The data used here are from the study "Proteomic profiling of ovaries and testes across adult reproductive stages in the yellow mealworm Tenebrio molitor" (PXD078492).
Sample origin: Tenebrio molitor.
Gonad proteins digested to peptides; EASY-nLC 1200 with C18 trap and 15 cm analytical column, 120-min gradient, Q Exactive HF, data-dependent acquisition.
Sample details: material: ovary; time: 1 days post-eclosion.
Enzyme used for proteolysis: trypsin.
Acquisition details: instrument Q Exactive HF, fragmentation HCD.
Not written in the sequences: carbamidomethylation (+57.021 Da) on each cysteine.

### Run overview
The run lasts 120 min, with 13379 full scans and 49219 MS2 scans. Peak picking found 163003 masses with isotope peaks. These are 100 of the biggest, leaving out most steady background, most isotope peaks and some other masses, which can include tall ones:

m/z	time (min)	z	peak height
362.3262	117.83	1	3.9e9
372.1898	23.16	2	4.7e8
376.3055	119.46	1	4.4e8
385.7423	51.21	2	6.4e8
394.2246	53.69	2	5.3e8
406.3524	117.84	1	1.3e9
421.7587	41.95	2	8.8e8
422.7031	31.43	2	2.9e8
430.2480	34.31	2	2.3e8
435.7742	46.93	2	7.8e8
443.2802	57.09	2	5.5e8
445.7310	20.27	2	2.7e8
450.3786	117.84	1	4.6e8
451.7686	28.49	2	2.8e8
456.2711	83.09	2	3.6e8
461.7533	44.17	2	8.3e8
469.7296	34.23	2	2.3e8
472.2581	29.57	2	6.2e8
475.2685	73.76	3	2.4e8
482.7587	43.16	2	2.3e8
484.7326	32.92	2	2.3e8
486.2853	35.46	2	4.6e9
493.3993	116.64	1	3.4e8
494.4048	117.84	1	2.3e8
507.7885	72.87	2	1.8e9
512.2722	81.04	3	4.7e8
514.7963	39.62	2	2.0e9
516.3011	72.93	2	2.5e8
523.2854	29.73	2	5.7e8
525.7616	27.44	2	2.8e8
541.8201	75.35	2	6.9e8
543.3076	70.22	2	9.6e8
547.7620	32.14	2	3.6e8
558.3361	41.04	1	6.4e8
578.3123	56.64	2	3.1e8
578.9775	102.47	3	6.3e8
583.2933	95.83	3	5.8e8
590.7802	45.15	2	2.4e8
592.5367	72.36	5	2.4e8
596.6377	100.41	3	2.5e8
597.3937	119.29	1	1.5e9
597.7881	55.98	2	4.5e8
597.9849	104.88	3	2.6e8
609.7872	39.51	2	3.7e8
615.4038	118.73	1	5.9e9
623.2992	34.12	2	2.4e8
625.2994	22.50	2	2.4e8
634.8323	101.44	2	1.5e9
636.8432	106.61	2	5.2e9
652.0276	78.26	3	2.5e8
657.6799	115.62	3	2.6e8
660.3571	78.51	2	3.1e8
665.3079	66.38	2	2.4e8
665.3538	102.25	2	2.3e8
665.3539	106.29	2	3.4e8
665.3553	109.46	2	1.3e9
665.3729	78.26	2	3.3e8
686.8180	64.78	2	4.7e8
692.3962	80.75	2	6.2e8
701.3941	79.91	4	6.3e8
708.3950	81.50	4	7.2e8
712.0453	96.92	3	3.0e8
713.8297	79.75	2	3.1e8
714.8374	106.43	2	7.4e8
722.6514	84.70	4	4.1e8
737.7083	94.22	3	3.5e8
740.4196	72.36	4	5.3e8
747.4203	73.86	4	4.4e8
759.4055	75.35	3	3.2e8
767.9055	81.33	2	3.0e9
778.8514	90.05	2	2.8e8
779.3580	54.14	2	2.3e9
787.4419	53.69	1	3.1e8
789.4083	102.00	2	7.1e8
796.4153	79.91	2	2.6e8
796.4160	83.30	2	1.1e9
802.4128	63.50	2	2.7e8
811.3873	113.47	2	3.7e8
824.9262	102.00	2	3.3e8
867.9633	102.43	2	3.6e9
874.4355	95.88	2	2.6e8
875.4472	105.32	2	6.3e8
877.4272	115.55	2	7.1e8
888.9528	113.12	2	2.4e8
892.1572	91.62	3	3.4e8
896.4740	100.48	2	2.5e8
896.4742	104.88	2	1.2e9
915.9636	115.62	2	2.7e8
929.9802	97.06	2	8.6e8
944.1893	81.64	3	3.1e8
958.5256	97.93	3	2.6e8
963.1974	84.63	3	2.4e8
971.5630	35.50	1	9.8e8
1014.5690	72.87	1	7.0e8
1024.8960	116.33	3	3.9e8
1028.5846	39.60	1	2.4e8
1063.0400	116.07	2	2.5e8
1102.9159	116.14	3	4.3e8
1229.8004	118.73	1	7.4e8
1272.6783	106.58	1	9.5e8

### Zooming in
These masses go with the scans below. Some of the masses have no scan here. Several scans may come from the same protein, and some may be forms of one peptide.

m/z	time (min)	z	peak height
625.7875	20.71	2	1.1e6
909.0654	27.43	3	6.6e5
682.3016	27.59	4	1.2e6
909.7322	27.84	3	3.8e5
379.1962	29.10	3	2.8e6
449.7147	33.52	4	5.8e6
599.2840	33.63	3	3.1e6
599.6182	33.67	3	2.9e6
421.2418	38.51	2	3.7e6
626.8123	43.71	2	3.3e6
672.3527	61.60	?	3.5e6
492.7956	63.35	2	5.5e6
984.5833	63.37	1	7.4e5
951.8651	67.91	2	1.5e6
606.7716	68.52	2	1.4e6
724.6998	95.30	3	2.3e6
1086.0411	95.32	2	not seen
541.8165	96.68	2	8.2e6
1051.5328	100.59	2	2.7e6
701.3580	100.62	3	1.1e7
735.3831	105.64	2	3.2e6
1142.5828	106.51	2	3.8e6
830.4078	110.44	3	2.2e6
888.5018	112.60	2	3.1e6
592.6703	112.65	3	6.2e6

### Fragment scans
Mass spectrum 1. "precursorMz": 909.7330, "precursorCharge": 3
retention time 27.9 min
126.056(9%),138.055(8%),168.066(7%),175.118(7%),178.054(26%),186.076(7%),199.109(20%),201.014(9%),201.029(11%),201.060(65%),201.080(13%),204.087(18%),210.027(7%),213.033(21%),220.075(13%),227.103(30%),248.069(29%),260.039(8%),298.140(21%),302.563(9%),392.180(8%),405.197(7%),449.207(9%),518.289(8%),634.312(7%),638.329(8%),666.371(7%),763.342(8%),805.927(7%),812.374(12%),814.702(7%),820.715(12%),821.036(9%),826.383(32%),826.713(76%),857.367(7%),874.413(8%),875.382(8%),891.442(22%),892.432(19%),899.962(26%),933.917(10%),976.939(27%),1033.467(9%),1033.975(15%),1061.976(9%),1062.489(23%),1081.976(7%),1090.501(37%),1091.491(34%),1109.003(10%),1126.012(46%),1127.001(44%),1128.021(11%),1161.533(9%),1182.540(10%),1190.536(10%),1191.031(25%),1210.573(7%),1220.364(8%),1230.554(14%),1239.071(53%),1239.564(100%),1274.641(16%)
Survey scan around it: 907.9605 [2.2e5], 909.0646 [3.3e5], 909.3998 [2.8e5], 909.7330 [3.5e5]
Call: SCPEAGGISNETCHNCQRPGHISR as its M+3 isotope
Certainty: 90%
Assignments: 175.118 y_1 | 220.075 a_2 | 248.069 b_2 | 298.140 int. PEA | 666.371 y_6 | 976.939 y_16++ | 1033.467 y_17++ | 1033.975 y_17++ isotope | 1061.976 y_18++ | 1081.976 y_19-NH3++ | 1090.501 y_19++ | 1126.012 y_20++ | 1190.536 y_21++ | 1191.031 y_21++ isotope | 1230.554 y_22-NH3++ | 1239.071 y_22++ | 1239.564 y_22++ isotope

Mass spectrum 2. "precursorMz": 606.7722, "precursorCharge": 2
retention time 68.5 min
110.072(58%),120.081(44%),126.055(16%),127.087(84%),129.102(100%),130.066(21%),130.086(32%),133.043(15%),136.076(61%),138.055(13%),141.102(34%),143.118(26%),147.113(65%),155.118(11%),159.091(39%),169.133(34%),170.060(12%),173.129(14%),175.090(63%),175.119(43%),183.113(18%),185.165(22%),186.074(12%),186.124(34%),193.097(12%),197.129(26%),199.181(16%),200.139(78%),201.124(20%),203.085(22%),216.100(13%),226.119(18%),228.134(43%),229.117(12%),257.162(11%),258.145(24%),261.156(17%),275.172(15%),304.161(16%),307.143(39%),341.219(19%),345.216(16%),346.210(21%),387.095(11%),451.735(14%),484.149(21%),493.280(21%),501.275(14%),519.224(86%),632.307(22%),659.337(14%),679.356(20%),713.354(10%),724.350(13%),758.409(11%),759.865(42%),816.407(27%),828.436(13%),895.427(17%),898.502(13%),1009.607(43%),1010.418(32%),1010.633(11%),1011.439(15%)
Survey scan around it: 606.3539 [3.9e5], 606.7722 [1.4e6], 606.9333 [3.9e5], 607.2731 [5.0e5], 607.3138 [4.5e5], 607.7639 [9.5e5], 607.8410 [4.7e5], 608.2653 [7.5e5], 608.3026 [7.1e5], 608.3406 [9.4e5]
Call: AMDSEWFAQK
Certainty: 99%
Assignments: 120.081 immonium F | 129.102 y_1-H2O | 130.086 y_1-NH3 | 147.113 y_1 | 159.091 immonium W | 175.090 a_2 | 203.085 b_2 | 257.162 y_2-H2O | 258.145 y_2-NH3 | 275.172 y_2 | 346.210 y_3 | 493.280 y_4 | 679.356 y_5 | 895.427 y_7

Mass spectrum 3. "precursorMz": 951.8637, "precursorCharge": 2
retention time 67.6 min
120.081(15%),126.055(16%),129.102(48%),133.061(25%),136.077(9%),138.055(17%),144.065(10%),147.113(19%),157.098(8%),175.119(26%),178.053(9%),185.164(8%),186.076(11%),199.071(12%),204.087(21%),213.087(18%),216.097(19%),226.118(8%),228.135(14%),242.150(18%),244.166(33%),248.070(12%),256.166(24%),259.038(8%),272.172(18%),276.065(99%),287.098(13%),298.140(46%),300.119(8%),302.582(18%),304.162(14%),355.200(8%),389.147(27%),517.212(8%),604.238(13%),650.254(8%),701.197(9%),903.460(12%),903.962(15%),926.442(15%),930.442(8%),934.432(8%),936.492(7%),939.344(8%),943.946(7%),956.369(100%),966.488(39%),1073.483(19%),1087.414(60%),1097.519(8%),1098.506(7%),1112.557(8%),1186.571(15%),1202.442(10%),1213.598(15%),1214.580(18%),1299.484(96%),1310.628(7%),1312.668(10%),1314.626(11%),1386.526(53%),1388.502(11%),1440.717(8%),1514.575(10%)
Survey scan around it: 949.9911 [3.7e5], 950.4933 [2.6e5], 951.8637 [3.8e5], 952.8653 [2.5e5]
Call: DCLQSPDMPSCYNCR
Certainty: 99%
Assignments: 136.077 immonium Y | 175.119 y_1 | 213.087 int. PD | 216.097 int. QS | 242.150 int. LQ | 248.070 a_2 | 276.065 b_2 | 300.119 int. SPD | 389.147 b_3 | 517.212 b_4 | 604.238 b_5 | 650.254 y_10++ | 939.344 y_7-NH3 | 956.369 y_7 | 1087.414 y_8 | 1202.442 y_9 | 1299.484 y_10 | 1386.526 y_11 | 1514.575 y_12

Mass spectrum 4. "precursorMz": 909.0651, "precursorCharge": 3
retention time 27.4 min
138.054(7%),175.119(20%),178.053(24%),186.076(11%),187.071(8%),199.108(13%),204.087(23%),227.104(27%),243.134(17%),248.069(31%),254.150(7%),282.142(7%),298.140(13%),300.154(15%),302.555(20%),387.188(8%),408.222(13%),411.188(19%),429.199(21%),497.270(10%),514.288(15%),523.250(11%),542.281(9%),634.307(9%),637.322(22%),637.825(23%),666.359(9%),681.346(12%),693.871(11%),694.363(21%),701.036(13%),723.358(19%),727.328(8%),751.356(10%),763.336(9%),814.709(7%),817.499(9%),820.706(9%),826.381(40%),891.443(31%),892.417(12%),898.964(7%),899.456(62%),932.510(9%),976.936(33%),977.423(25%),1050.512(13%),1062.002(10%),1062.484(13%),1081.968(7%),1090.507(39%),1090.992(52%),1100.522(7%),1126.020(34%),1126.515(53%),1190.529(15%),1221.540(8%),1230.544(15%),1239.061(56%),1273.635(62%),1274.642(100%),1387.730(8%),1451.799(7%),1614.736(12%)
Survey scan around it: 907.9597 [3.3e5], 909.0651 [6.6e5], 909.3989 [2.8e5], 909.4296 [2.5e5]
Call: SCPEAGGISNETCHNCQRPGHISR as its M+1 isotope
Certainty: 90%
Assignments: 175.119 y_1 | 248.069 b_2 | 298.140 int. PEA | 666.359 y_6 | 681.346 y_11++ | 826.381 y_22+++ | 932.510 y_8-H2O | 976.936 y_16++ | 1062.002 y_18++ | 1081.968 y_19-NH3++ | 1090.507 y_19++ | 1126.020 y_20++ | 1126.515 y_20++ isotope | 1190.529 y_21++ | 1230.544 y_22-NH3++ | 1239.061 y_22++

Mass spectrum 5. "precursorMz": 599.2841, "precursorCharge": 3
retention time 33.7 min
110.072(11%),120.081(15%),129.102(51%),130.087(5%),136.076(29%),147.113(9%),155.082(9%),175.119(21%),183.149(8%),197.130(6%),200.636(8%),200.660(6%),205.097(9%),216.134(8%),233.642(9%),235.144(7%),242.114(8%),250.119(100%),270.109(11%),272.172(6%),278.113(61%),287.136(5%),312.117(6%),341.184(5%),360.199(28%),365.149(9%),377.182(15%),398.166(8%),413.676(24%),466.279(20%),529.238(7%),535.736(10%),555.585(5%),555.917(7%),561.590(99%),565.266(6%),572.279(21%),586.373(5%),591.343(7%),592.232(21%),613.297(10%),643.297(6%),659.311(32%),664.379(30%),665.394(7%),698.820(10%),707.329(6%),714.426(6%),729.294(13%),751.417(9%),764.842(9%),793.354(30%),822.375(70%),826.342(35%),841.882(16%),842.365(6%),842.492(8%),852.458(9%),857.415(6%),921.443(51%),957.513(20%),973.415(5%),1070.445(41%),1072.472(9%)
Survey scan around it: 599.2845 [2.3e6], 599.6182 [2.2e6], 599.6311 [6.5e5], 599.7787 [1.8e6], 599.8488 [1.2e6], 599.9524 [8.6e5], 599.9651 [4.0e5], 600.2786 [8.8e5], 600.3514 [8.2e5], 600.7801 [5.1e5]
Call: IPGDQSKPFPHCCPR
Certainty: 99%
Assignments: 110.072 immonium H | 120.081 immonium F | 175.119 y_1 | 183.149 a_2 | 270.109 int. PGD | 272.172 y_2 | 365.149 y_5++ | 398.166 int. PGDQ | 413.676 y_6++ | 529.238 y_13+++ | 535.736 y_8++ | 561.590 y_14+++ | 592.232 y_4 | 613.297 int. PGDQSK | 643.297 y_10++ | 698.820 y_11-NH3++ | 707.329 y_11++ | 729.294 y_5 | 764.842 y_12++ | 793.354 y_13++ | 826.342 y_6 | 841.882 y_14++ | 973.415 y_7

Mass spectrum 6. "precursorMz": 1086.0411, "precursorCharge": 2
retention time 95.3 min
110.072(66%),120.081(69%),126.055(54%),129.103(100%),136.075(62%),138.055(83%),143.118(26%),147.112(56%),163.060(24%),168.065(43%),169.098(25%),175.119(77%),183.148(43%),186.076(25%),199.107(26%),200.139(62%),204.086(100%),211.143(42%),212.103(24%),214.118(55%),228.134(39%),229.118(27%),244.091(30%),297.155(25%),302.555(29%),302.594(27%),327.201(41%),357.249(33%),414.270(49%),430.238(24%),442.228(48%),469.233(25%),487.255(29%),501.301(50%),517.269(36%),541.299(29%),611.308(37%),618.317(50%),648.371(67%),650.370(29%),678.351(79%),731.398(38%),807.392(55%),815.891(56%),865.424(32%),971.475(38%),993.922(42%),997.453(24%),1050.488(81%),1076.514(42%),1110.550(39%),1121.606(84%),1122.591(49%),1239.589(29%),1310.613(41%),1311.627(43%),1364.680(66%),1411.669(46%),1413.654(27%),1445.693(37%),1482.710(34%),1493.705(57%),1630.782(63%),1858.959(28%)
Call: AAALDVHENEPYNVFSGPLK
Certainty: 99%
Assignments: 110.072 immonium H | 120.081 immonium F | 129.103 y_1-H2O | 136.075 immonium Y | 147.112 y_1 | 183.148 int. PL-CO | 211.143 int. PL | 214.118 b_3 | 229.118 int. LD | 244.091 int. EN | 327.201 b_4 | 357.249 y_3 | 414.270 y_4 | 442.228 b_5 | 501.301 y_5 | 541.299 b_6 | 648.371 y_6 | 678.351 b_7 | 807.392 b_8 | 815.891 y_14++ | 865.424 y_15++ | 1050.488 b_10 | 1121.606 y_10 | 1310.613 b_12 | 1311.627 b_12 isotope | 1364.680 y_12 | 1493.705 y_13 | 1630.782 y_14

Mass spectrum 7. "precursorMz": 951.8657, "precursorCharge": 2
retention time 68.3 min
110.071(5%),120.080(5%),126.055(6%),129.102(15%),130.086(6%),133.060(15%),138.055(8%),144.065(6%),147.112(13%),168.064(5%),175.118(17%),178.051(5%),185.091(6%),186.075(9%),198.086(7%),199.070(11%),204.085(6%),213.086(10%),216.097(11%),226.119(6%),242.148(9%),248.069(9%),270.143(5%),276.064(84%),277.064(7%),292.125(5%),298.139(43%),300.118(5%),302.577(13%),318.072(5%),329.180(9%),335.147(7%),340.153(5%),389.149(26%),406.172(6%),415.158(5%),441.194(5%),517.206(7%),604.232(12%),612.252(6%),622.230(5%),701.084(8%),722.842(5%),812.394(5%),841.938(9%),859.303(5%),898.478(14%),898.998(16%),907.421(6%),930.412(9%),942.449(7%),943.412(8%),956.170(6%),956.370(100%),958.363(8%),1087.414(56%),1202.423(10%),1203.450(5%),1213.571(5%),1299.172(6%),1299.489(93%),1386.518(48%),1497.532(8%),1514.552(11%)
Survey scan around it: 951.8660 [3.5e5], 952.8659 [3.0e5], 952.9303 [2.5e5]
The same precursor as scan 3. Shared peaks include that scan's b_4, b_5, y_1, y_7, y_8, y_9, y_10 and y_11.
Call: DCLQSPDMPSCYNCR
Certainty: 99%
Assignments: 175.118 y_1 | 185.091 int. SP | 198.086 int. QS-H2O | 213.086 int. PD | 216.097 int. QS | 242.148 int. LQ | 248.069 a_2 | 276.064 b_2 | 300.118 int. SPD | 329.180 int. LQS | 335.147 y_2 | 389.149 b_3 | 517.206 b_4 | 604.232 b_5 | 612.252 y_4 | 622.230 int. PSCYN | 859.303 y_6 | 956.370 y_7 | 1087.414 y_8 | 1202.423 y_9 | 1299.489 y_10 | 1386.518 y_11 | 1497.532 y_12-NH3

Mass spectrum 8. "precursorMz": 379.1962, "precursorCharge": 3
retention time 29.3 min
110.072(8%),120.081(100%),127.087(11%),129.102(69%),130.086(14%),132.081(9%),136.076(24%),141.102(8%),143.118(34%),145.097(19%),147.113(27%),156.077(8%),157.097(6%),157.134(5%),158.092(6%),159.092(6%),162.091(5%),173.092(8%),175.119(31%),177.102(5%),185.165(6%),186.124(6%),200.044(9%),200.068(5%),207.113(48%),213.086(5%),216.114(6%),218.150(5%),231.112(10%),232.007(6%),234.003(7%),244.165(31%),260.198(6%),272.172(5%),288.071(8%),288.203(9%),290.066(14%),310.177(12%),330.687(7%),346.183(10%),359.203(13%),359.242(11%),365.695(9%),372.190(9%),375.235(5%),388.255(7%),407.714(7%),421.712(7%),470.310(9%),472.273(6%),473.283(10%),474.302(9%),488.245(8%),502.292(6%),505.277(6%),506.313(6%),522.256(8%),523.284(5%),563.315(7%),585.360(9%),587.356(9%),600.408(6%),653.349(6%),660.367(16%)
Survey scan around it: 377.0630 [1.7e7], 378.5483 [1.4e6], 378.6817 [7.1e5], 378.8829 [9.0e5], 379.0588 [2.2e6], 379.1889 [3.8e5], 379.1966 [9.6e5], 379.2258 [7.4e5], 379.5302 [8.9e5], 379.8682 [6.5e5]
Call: KEQDEFALR
Certainty: 98%
Assignments: 120.081 immonium F | 158.092 y_1-NH3 | 175.119 y_1 | 288.203 y_2 | 359.242 y_3 | 506.313 y_4

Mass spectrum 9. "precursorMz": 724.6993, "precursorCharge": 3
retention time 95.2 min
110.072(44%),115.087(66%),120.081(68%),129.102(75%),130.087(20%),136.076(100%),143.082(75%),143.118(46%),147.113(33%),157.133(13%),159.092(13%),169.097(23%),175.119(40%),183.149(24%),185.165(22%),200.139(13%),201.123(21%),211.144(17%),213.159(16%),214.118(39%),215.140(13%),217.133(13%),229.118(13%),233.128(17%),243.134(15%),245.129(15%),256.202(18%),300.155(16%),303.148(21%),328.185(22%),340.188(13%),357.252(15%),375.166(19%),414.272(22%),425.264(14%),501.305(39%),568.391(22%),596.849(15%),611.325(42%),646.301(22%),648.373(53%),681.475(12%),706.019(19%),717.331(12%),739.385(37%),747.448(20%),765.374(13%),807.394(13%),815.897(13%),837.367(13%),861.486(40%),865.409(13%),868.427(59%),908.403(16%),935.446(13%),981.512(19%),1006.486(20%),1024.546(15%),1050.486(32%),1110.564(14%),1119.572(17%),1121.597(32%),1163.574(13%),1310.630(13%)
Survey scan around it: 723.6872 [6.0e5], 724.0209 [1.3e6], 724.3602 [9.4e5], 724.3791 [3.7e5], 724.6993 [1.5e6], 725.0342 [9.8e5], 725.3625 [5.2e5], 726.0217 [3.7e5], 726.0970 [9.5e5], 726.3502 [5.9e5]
Call: AAALDVHENEPYNVFSGPLK as its M+1 isotope
Certainty: 99%
Assignments: 110.072 immonium H | 115.087 a_2 | 120.081 immonium F | 129.102 y_1-H2O | 130.087 y_1-NH3 | 136.076 immonium Y | 143.082 b_2 | 147.113 y_1 | 183.149 int. PL-CO | 201.123 int. LD-CO | 211.144 int. PL | 214.118 b_3 | 229.118 int. LD | 300.155 int. ALD | 328.185 int. LDV | 357.252 y_3 | 375.166 int. PYN | 414.272 y_4 | 501.305 y_5 | 648.373 y_6 | 747.448 y_7 | 807.394 b_8 | 815.897 y_14++ | 861.486 y_8 | 1006.486 y_18-NH3++ | 1024.546 y_9 | 1050.486 b_10 | 1121.597 y_10

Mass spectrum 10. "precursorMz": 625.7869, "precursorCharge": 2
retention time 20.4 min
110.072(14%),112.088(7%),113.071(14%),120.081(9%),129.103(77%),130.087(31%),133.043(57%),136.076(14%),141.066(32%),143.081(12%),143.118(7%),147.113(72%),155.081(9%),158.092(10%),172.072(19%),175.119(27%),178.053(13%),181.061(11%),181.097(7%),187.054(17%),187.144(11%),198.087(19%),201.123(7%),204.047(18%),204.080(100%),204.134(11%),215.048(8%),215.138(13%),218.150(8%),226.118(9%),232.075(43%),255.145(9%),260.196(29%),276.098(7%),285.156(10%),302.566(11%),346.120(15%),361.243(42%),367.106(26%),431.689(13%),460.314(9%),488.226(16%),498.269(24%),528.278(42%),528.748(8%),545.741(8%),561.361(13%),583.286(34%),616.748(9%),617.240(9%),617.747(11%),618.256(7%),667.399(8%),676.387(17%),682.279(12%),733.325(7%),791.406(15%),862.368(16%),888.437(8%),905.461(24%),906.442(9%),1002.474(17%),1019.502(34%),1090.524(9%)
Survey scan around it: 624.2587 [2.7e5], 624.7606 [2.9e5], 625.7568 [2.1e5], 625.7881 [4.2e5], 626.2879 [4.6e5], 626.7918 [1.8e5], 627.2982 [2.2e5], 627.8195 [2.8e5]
Call: CANNDDTVTIK
Certainty: 99%
Assignments: 129.103 y_1-H2O | 130.087 y_1-NH3 | 133.043 a_1 | 147.113 y_1 | 187.144 int. TI-CO | 201.123 int. TV | 204.080 a_2 | 215.138 int. TI | 232.075 b_2 | 260.196 y_2 | 346.120 b_3 | 361.243 y_3 | 460.314 y_4 | 561.361 y_5 | 676.387 y_6 | 791.406 y_7 | 888.437 y_8-NH3 | 905.461 y_8 | 1002.474 y_9-NH3 | 1019.502 y_9 | 1090.524 y_10

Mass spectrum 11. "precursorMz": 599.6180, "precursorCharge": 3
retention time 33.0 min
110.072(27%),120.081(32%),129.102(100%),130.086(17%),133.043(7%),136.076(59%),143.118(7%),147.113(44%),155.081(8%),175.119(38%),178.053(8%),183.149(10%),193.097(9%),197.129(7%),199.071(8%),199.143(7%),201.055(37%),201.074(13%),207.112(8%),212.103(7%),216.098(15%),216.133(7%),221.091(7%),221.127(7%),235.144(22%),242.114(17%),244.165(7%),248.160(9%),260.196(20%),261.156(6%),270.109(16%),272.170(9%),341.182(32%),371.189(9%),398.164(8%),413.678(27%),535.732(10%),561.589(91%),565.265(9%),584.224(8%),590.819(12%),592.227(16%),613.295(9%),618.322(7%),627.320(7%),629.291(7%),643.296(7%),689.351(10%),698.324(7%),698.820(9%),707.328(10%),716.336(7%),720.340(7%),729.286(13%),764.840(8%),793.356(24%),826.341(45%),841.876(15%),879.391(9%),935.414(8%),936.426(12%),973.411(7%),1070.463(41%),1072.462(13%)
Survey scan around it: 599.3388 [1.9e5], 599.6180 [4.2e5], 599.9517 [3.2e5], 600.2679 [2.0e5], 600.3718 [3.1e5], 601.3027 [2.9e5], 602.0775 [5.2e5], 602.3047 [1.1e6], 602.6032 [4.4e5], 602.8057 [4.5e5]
Call: IPGDQSKPFPHCCPR as its M+1 isotope
Certainty: 99%
Assignments: 110.072 immonium H | 120.081 immonium F | 133.043 immonium C(cam) | 175.119 y_1 | 183.149 a_2 | 270.109 int. PGD | 272.170 y_2 | 398.164 int. PGDQ | 413.678 y_6++ | 535.732 y_8++ | 561.589 y_14+++ | 592.227 y_4 | 613.295 int. PGDQSK | 643.296 y_10++ | 698.324 y_11-H2O++ | 698.820 y_11-NH3++ | 707.328 y_11++ | 729.286 y_5 | 764.840 y_12++ | 793.356 y_13++ | 826.341 y_6 | 841.876 y_14++ | 973.411 y_7 | 1070.463 y_8

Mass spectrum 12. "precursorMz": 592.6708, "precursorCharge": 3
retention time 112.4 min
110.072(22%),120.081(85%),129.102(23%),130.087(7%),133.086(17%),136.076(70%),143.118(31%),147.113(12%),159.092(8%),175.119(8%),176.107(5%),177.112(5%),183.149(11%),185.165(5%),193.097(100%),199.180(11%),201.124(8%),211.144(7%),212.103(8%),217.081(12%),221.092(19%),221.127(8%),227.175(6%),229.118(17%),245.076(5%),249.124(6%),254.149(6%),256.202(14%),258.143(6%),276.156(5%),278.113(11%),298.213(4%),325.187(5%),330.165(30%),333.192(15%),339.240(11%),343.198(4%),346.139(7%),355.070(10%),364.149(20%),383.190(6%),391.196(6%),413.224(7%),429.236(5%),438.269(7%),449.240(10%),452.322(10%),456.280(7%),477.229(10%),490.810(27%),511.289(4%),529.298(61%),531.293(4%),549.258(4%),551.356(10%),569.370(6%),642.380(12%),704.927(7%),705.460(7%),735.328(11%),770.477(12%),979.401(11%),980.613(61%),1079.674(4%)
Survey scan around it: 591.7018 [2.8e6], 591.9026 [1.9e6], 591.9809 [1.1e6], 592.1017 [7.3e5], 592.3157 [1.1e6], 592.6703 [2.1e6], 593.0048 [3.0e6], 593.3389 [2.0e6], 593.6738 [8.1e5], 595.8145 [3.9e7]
Call: GYFTDLVPIKIPGVEK
Certainty: 99%
Assignments: 120.081 immonium F | 129.102 y_1-H2O | 130.087 y_1-NH3 | 136.076 immonium Y | 147.113 y_1 | 183.149 int. PI-CO | 193.097 a_2 | 201.124 int. DL-CO | 211.144 int. PI | 217.081 int. TD | 221.092 b_2 | 221.127 int. FT-CO | 229.118 int. DL | 249.124 int. FT | 254.149 int. PGV | 258.143 y_2-H2O | 276.156 y_2 | 330.165 int. TDL | 339.240 int. PIK | 346.139 int. FTD-H2O | 364.149 int. FTD | 383.190 int. PGVE | 429.236 int. TDLV | 452.322 int. PIKI | 490.810 y_9++ | 511.289 y_5-H2O | 529.298 y_5 | 642.380 y_6 | 704.927 y_13++ | 770.477 y_7 | 980.613 y_9 | 1079.674 y_10

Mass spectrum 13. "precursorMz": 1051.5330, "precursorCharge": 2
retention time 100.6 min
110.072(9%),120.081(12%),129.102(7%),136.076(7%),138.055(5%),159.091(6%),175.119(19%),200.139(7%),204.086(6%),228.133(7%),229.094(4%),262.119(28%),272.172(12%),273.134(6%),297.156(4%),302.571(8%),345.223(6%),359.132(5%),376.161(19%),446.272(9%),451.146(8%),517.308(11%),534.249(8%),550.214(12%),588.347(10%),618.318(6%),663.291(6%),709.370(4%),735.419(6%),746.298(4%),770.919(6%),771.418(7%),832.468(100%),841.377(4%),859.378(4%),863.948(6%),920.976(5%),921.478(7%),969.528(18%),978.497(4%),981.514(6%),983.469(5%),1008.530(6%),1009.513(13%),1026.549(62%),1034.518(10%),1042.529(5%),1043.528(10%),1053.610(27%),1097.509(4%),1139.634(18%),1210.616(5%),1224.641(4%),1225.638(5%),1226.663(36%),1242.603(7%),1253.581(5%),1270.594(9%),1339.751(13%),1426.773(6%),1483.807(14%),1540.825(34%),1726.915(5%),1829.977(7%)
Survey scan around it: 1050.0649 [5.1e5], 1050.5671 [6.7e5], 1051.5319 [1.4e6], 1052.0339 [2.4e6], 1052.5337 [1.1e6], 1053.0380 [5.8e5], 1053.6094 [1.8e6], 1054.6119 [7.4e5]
Call: FNNWGGSLSIGHPFAATGIR
Certainty: 99%
Assignments: 110.072 immonium H | 120.081 immonium F | 159.091 immonium W | 175.119 y_1 | 229.094 int. NN | 262.119 b_2 | 345.223 y_3 | 359.132 b_3-NH3 | 376.161 b_3 | 446.272 y_4 | 517.308 y_5 | 588.347 y_6 | 735.419 y_7 | 746.298 b_7-NH3 | 770.919 y_16++ | 771.418 y_16++ isotope | 832.468 y_8 | 859.378 b_8-NH3 | 863.948 y_17++ | 920.976 y_18++ | 921.478 y_18++ isotope | 969.528 y_9 | 1008.530 y_10-H2O | 1009.513 y_10-NH3 | 1026.549 y_10 | 1042.529 parent-H2O++ | 1139.634 y_11 | 1226.663 y_12 | 1242.603 a_12 | 1253.581 b_12-NH3 | 1270.594 b_12 | 1339.751 y_13 | 1426.773 y_14 | 1483.807 y_15 | 1540.825 y_16 | 1726.915 y_17

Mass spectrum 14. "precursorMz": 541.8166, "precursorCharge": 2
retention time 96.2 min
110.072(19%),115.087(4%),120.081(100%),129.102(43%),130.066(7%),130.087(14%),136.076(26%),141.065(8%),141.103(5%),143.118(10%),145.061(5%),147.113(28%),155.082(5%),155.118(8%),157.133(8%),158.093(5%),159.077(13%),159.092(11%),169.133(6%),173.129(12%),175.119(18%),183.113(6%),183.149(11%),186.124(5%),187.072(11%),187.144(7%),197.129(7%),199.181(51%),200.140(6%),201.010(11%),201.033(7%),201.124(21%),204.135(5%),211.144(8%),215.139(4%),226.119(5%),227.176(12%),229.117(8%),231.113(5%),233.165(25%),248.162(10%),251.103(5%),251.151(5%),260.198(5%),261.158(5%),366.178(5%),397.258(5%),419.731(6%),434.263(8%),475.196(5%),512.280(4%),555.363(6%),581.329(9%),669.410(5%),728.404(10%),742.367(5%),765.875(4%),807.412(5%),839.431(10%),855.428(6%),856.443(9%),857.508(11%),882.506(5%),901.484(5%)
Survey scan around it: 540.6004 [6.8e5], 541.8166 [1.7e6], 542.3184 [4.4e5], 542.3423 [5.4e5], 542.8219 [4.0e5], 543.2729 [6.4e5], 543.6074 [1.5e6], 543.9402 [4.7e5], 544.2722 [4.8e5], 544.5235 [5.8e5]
Call: LLQFFSVTK
Certainty: 75%
Assignments: 120.081 immonium F | 129.102 y_1-H2O | 130.087 y_1-NH3 | 147.113 y_1 | 199.181 a_2 | 227.176 b_2 | 248.162 y_2 | 419.731 y_7-H2O++ | 434.263 y_4 | 581.329 y_5 | 728.404 y_6 | 839.431 y_7-NH3 | 856.443 y_7

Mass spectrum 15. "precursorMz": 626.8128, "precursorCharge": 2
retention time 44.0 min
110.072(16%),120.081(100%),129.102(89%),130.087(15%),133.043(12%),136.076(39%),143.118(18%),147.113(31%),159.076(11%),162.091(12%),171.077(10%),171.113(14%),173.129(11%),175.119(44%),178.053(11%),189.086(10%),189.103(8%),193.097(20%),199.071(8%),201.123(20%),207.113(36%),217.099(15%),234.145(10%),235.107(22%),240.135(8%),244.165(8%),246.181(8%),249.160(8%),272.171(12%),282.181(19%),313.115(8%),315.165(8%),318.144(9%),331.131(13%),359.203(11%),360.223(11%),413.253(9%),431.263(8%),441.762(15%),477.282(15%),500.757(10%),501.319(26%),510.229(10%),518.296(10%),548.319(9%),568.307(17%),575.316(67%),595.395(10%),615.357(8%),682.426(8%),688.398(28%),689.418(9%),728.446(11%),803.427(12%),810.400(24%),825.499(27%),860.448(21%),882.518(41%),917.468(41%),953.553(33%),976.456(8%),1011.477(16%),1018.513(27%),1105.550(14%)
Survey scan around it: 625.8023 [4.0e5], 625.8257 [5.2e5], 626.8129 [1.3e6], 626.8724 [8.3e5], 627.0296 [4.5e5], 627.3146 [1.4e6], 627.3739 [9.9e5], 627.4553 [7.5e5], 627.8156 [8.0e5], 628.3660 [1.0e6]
Call: FSTGGDIGSANVK
Certainty: 99%
Assignments: 120.081 immonium F | 129.102 y_1-H2O | 130.087 y_1-NH3 | 147.113 y_1 | 207.113 a_2 | 217.099 b_2-H2O | 235.107 b_2 | 246.181 y_2 | 318.144 b_3-H2O | 360.223 y_3 | 413.253 y_4-H2O | 431.263 y_4 | 500.757 y_11-H2O++ | 518.296 y_5 | 575.316 y_6 | 688.398 y_7 | 803.427 y_8 | 860.448 y_9 | 917.468 y_10 | 1018.513 y_11 | 1105.550 y_12

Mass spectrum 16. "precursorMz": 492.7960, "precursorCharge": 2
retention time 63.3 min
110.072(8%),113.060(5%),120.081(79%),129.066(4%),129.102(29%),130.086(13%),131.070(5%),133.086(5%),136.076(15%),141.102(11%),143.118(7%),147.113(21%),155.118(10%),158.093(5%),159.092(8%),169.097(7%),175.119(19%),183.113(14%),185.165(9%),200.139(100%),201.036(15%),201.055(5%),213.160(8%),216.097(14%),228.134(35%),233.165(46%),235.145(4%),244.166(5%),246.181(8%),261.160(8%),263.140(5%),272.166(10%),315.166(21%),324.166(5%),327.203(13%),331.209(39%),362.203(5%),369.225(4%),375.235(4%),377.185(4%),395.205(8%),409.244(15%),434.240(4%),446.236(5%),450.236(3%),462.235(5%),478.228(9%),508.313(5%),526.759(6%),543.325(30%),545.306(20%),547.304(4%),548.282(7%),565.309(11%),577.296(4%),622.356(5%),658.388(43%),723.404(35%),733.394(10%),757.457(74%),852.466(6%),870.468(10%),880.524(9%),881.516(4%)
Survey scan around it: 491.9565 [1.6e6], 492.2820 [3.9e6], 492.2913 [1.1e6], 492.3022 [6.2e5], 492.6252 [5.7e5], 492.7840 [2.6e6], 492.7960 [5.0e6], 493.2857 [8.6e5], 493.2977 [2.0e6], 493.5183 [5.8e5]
Call: NIVLVDGVR
Certainty: 99%
Assignments: 158.093 y_1-NH3 | 175.119 y_1 | 200.139 a_2 | 228.134 b_2 | 327.203 b_3 | 331.209 y_3 | 446.236 y_4 | 545.306 y_5 | 658.388 y_6 | 757.457 y_7

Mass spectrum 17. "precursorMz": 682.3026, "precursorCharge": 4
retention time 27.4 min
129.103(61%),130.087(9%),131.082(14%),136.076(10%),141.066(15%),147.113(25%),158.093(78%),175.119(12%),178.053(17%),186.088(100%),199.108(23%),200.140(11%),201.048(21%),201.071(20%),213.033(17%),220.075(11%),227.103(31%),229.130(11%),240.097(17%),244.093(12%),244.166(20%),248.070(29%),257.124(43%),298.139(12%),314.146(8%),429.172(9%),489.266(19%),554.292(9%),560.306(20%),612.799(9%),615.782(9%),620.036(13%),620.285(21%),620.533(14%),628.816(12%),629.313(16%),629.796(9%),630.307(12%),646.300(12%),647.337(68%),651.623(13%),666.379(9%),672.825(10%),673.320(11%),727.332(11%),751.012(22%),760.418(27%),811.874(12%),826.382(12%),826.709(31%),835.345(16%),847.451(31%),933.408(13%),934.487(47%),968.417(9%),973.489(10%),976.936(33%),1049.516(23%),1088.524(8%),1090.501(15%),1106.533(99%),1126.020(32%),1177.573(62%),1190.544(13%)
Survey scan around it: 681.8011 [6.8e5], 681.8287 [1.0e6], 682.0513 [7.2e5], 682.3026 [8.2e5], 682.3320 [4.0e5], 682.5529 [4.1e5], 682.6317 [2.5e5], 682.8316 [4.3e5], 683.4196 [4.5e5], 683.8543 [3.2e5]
Call: SCPEAGGISNETCHNCQRPGHISR as its M+2 isotope
Certainty: 90%
Assignments: 158.093 y_1-NH3 | 175.119 y_1 | 186.088 int. AGG | 220.075 a_2 | 248.070 b_2 | 298.139 int. PEA | 612.799 y_10++ | 620.036 y_22++++ | 620.285 y_22++++ isotope | 620.533 y_22++++ 2nd isotope | 651.623 y_16+++ | 666.379 y_6 | 672.825 y_11-NH3++ | 673.320 y_11-NH3++ isotope | 727.332 y_19+++ | 751.012 y_20+++ | 811.874 y_13++ | 826.382 y_22+++ | 826.709 y_22+++ isotope | 933.408 y_15++ | 968.417 y_16-NH3++ | 976.936 y_16++ | 1090.501 y_19++ | 1126.020 y_20++ | 1190.544 y_21++

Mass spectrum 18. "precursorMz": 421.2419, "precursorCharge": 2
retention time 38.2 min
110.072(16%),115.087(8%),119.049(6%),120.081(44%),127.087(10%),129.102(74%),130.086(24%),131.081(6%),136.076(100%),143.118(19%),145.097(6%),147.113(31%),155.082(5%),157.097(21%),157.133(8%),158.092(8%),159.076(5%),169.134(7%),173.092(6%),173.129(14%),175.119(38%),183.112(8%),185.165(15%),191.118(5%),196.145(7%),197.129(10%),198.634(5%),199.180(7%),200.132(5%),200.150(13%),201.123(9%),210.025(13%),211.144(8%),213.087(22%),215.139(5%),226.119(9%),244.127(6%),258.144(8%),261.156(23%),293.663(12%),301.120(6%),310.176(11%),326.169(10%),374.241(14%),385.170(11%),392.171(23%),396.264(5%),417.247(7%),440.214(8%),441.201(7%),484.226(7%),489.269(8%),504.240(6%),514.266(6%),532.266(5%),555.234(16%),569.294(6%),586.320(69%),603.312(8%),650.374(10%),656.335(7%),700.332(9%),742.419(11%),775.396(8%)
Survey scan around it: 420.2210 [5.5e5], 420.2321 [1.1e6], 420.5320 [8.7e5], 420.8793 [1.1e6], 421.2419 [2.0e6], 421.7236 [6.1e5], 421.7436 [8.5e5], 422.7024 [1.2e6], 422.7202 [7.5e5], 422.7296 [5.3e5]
Call: VGVPDINK
Certainty: 99%
Assignments: 129.102 a_2 | 130.086 y_1-NH3 | 147.113 y_1 | 157.097 b_2 | 244.127 y_2-NH3 | 261.156 y_2 | 293.663 y_5++ | 326.169 int. PDI | 374.241 y_3 | 440.214 int. PDIN | 489.269 y_4 | 569.294 y_5-NH3 | 586.320 y_5

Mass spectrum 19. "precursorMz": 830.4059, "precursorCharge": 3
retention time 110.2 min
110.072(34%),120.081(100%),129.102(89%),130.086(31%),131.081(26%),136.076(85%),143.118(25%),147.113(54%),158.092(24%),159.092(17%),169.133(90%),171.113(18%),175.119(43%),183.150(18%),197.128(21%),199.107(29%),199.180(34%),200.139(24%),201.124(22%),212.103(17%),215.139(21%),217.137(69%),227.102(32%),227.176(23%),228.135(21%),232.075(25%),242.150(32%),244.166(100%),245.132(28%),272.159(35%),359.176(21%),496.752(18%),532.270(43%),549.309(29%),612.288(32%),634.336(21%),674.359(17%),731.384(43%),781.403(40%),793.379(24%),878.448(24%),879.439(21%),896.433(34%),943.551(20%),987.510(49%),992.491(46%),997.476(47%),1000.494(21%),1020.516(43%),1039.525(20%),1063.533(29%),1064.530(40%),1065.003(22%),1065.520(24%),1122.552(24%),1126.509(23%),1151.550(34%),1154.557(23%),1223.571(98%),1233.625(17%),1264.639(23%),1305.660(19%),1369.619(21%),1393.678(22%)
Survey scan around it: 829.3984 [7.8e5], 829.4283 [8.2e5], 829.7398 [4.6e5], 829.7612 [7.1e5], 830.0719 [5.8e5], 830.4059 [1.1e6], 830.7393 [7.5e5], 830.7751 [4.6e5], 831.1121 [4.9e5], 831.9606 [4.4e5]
Call: LMNLDQEHLGIPETDFSCVIR as its M+2 isotope
Certainty: 99%
Assignments: 110.072 immonium H | 120.081 immonium F | 158.092 y_1-NH3 | 175.119 y_1 | 217.137 a_2 | 245.132 b_2 | 359.176 b_3 | 612.288 y_10++ | 634.336 y_5 | 781.403 y_6 | 896.433 y_7 | 997.476 y_8 | 1126.509 y_9 | 1151.550 b_10 | 1223.571 y_10 | 1264.639 b_11 | 1393.678 y_12

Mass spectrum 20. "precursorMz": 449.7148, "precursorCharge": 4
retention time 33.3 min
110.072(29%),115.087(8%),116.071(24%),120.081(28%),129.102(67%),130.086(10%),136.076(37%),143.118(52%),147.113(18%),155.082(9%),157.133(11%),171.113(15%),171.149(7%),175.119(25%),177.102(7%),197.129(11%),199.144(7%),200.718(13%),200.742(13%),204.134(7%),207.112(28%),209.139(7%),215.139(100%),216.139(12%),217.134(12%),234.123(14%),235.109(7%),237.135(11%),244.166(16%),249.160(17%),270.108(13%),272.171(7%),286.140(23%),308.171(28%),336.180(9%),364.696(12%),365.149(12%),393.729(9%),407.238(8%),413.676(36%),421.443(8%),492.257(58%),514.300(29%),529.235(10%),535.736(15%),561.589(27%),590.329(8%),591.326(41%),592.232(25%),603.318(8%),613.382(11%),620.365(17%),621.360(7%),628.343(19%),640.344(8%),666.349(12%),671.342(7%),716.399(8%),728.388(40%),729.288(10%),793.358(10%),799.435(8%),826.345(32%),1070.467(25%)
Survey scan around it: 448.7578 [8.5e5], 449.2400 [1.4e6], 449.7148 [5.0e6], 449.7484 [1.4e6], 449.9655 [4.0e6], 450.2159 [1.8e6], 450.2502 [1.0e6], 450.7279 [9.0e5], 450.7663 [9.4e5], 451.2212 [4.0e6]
Same neutral mass as scan 5, at another charge and at about the same time. Shared peaks include scan 5's y_5, y_5++, y_6, y_6++, y_8++, y_13++, y_13+++ and y_14+++.
Call: IPGDQSKPFPHCCPR
Certainty: 99%
Assignments: 110.072 immonium H | 120.081 immonium F | 175.119 y_1 | 270.108 int. PGD | 272.171 y_2 | 365.149 y_5++ | 413.676 y_6++ | 421.443 y_14++++ | 529.235 y_13+++ | 535.736 y_8++ | 561.589 y_14+++ | 592.232 y_4 | 729.288 y_5 | 793.358 y_13++ | 826.345 y_6 | 1070.467 y_8

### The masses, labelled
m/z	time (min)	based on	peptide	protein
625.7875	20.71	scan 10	CANNDDTVTIK	DNA sliding clamp PCNA (A0A8J6HB18)
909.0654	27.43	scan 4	SCPEAGGISNETCHNCQRPGHISR as its M+1 isotope	Uncharacterized protein (A0A8J6HAA7)
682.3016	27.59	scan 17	SCPEAGGISNETCHNCQRPGHISR as its M+2 isotope	Uncharacterized protein (A0A8J6HAA7)
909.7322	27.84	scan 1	SCPEAGGISNETCHNCQRPGHISR as its M+3 isotope	Uncharacterized protein (A0A8J6HAA7)
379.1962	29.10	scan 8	KEQDEFALR	DNA sliding clamp PCNA (A0A8J6HB18)
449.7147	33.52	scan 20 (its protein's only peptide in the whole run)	IPGDQSKPFPHCCPR	TFIIS N-terminal domain-containing protein (A0A8J6H9L9) (rests on one peptide)
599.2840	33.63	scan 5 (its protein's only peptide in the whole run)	IPGDQSKPFPHCCPR	TFIIS N-terminal domain-containing protein (A0A8J6H9L9) (rests on one peptide)
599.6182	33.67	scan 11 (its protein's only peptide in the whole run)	IPGDQSKPFPHCCPR as its M+1 isotope	TFIIS N-terminal domain-containing protein (A0A8J6H9L9) (rests on one peptide)
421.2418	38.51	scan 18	VGVPDINK	DNA sliding clamp PCNA (A0A8J6HB18)
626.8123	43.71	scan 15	FSTGGDIGSANVK	DNA sliding clamp PCNA (A0A8J6HB18)
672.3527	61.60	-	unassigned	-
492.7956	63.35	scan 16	NIVLVDGVR	DNA sliding clamp PCNA (A0A8J6HB18)
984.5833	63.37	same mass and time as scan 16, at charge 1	NIVLVDGVR	DNA sliding clamp PCNA (A0A8J6HB18)
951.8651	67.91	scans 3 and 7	DCLQSPDMPSCYNCR	Uncharacterized protein (A0A8J6HAA7)
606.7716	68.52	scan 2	AMDSEWFAQK	DNA sliding clamp PCNA (A0A8J6HB18)
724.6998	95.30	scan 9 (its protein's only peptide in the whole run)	AAALDVHENEPYNVFSGPLK as its M+1 isotope	C-terminal-binding protein (A0A8J6LC54) (rests on one peptide)
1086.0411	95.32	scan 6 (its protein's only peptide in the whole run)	AAALDVHENEPYNVFSGPLK	C-terminal-binding protein (A0A8J6LC54) (rests on one peptide)
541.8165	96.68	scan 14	LLQFFSVTK (uncertain)	-
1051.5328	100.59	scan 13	FNNWGGSLSIGHPFAATGIR	DNA sliding clamp PCNA (A0A8J6HB18)
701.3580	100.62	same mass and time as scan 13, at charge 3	FNNWGGSLSIGHPFAATGIR	DNA sliding clamp PCNA (A0A8J6HB18)
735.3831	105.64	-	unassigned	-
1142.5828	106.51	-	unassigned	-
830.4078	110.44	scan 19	LMNLDQEHLGIPETDFSCVIR as its M+2 isotope	DNA sliding clamp PCNA (A0A8J6HB18)
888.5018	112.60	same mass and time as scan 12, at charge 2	GYFTDLVPIKIPGVEK	DNA sliding clamp PCNA (A0A8J6HB18)
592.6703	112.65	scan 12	GYFTDLVPIKIPGVEK	DNA sliding clamp PCNA (A0A8J6HB18)

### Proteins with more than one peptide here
- Scans 1, 3, 4, 7 and 17: 2 peptides of Uncharacterized protein (GEV33_011683, A0A8J6HAA7). These scans cover residues 89-103 and 111-134 of its 450 residues.
- Scans 2, 8, 10, 12, 13, 15, 16, 18 and 19: 9 peptides of DNA sliding clamp PCNA (GEV33_011789, A0A8J6HB18). These scans cover residues 358-366, 544-552, 564-579, 698-707, 715-742, 1068-1078, 1105-1125 and 1156-1168 of its 1494 residues.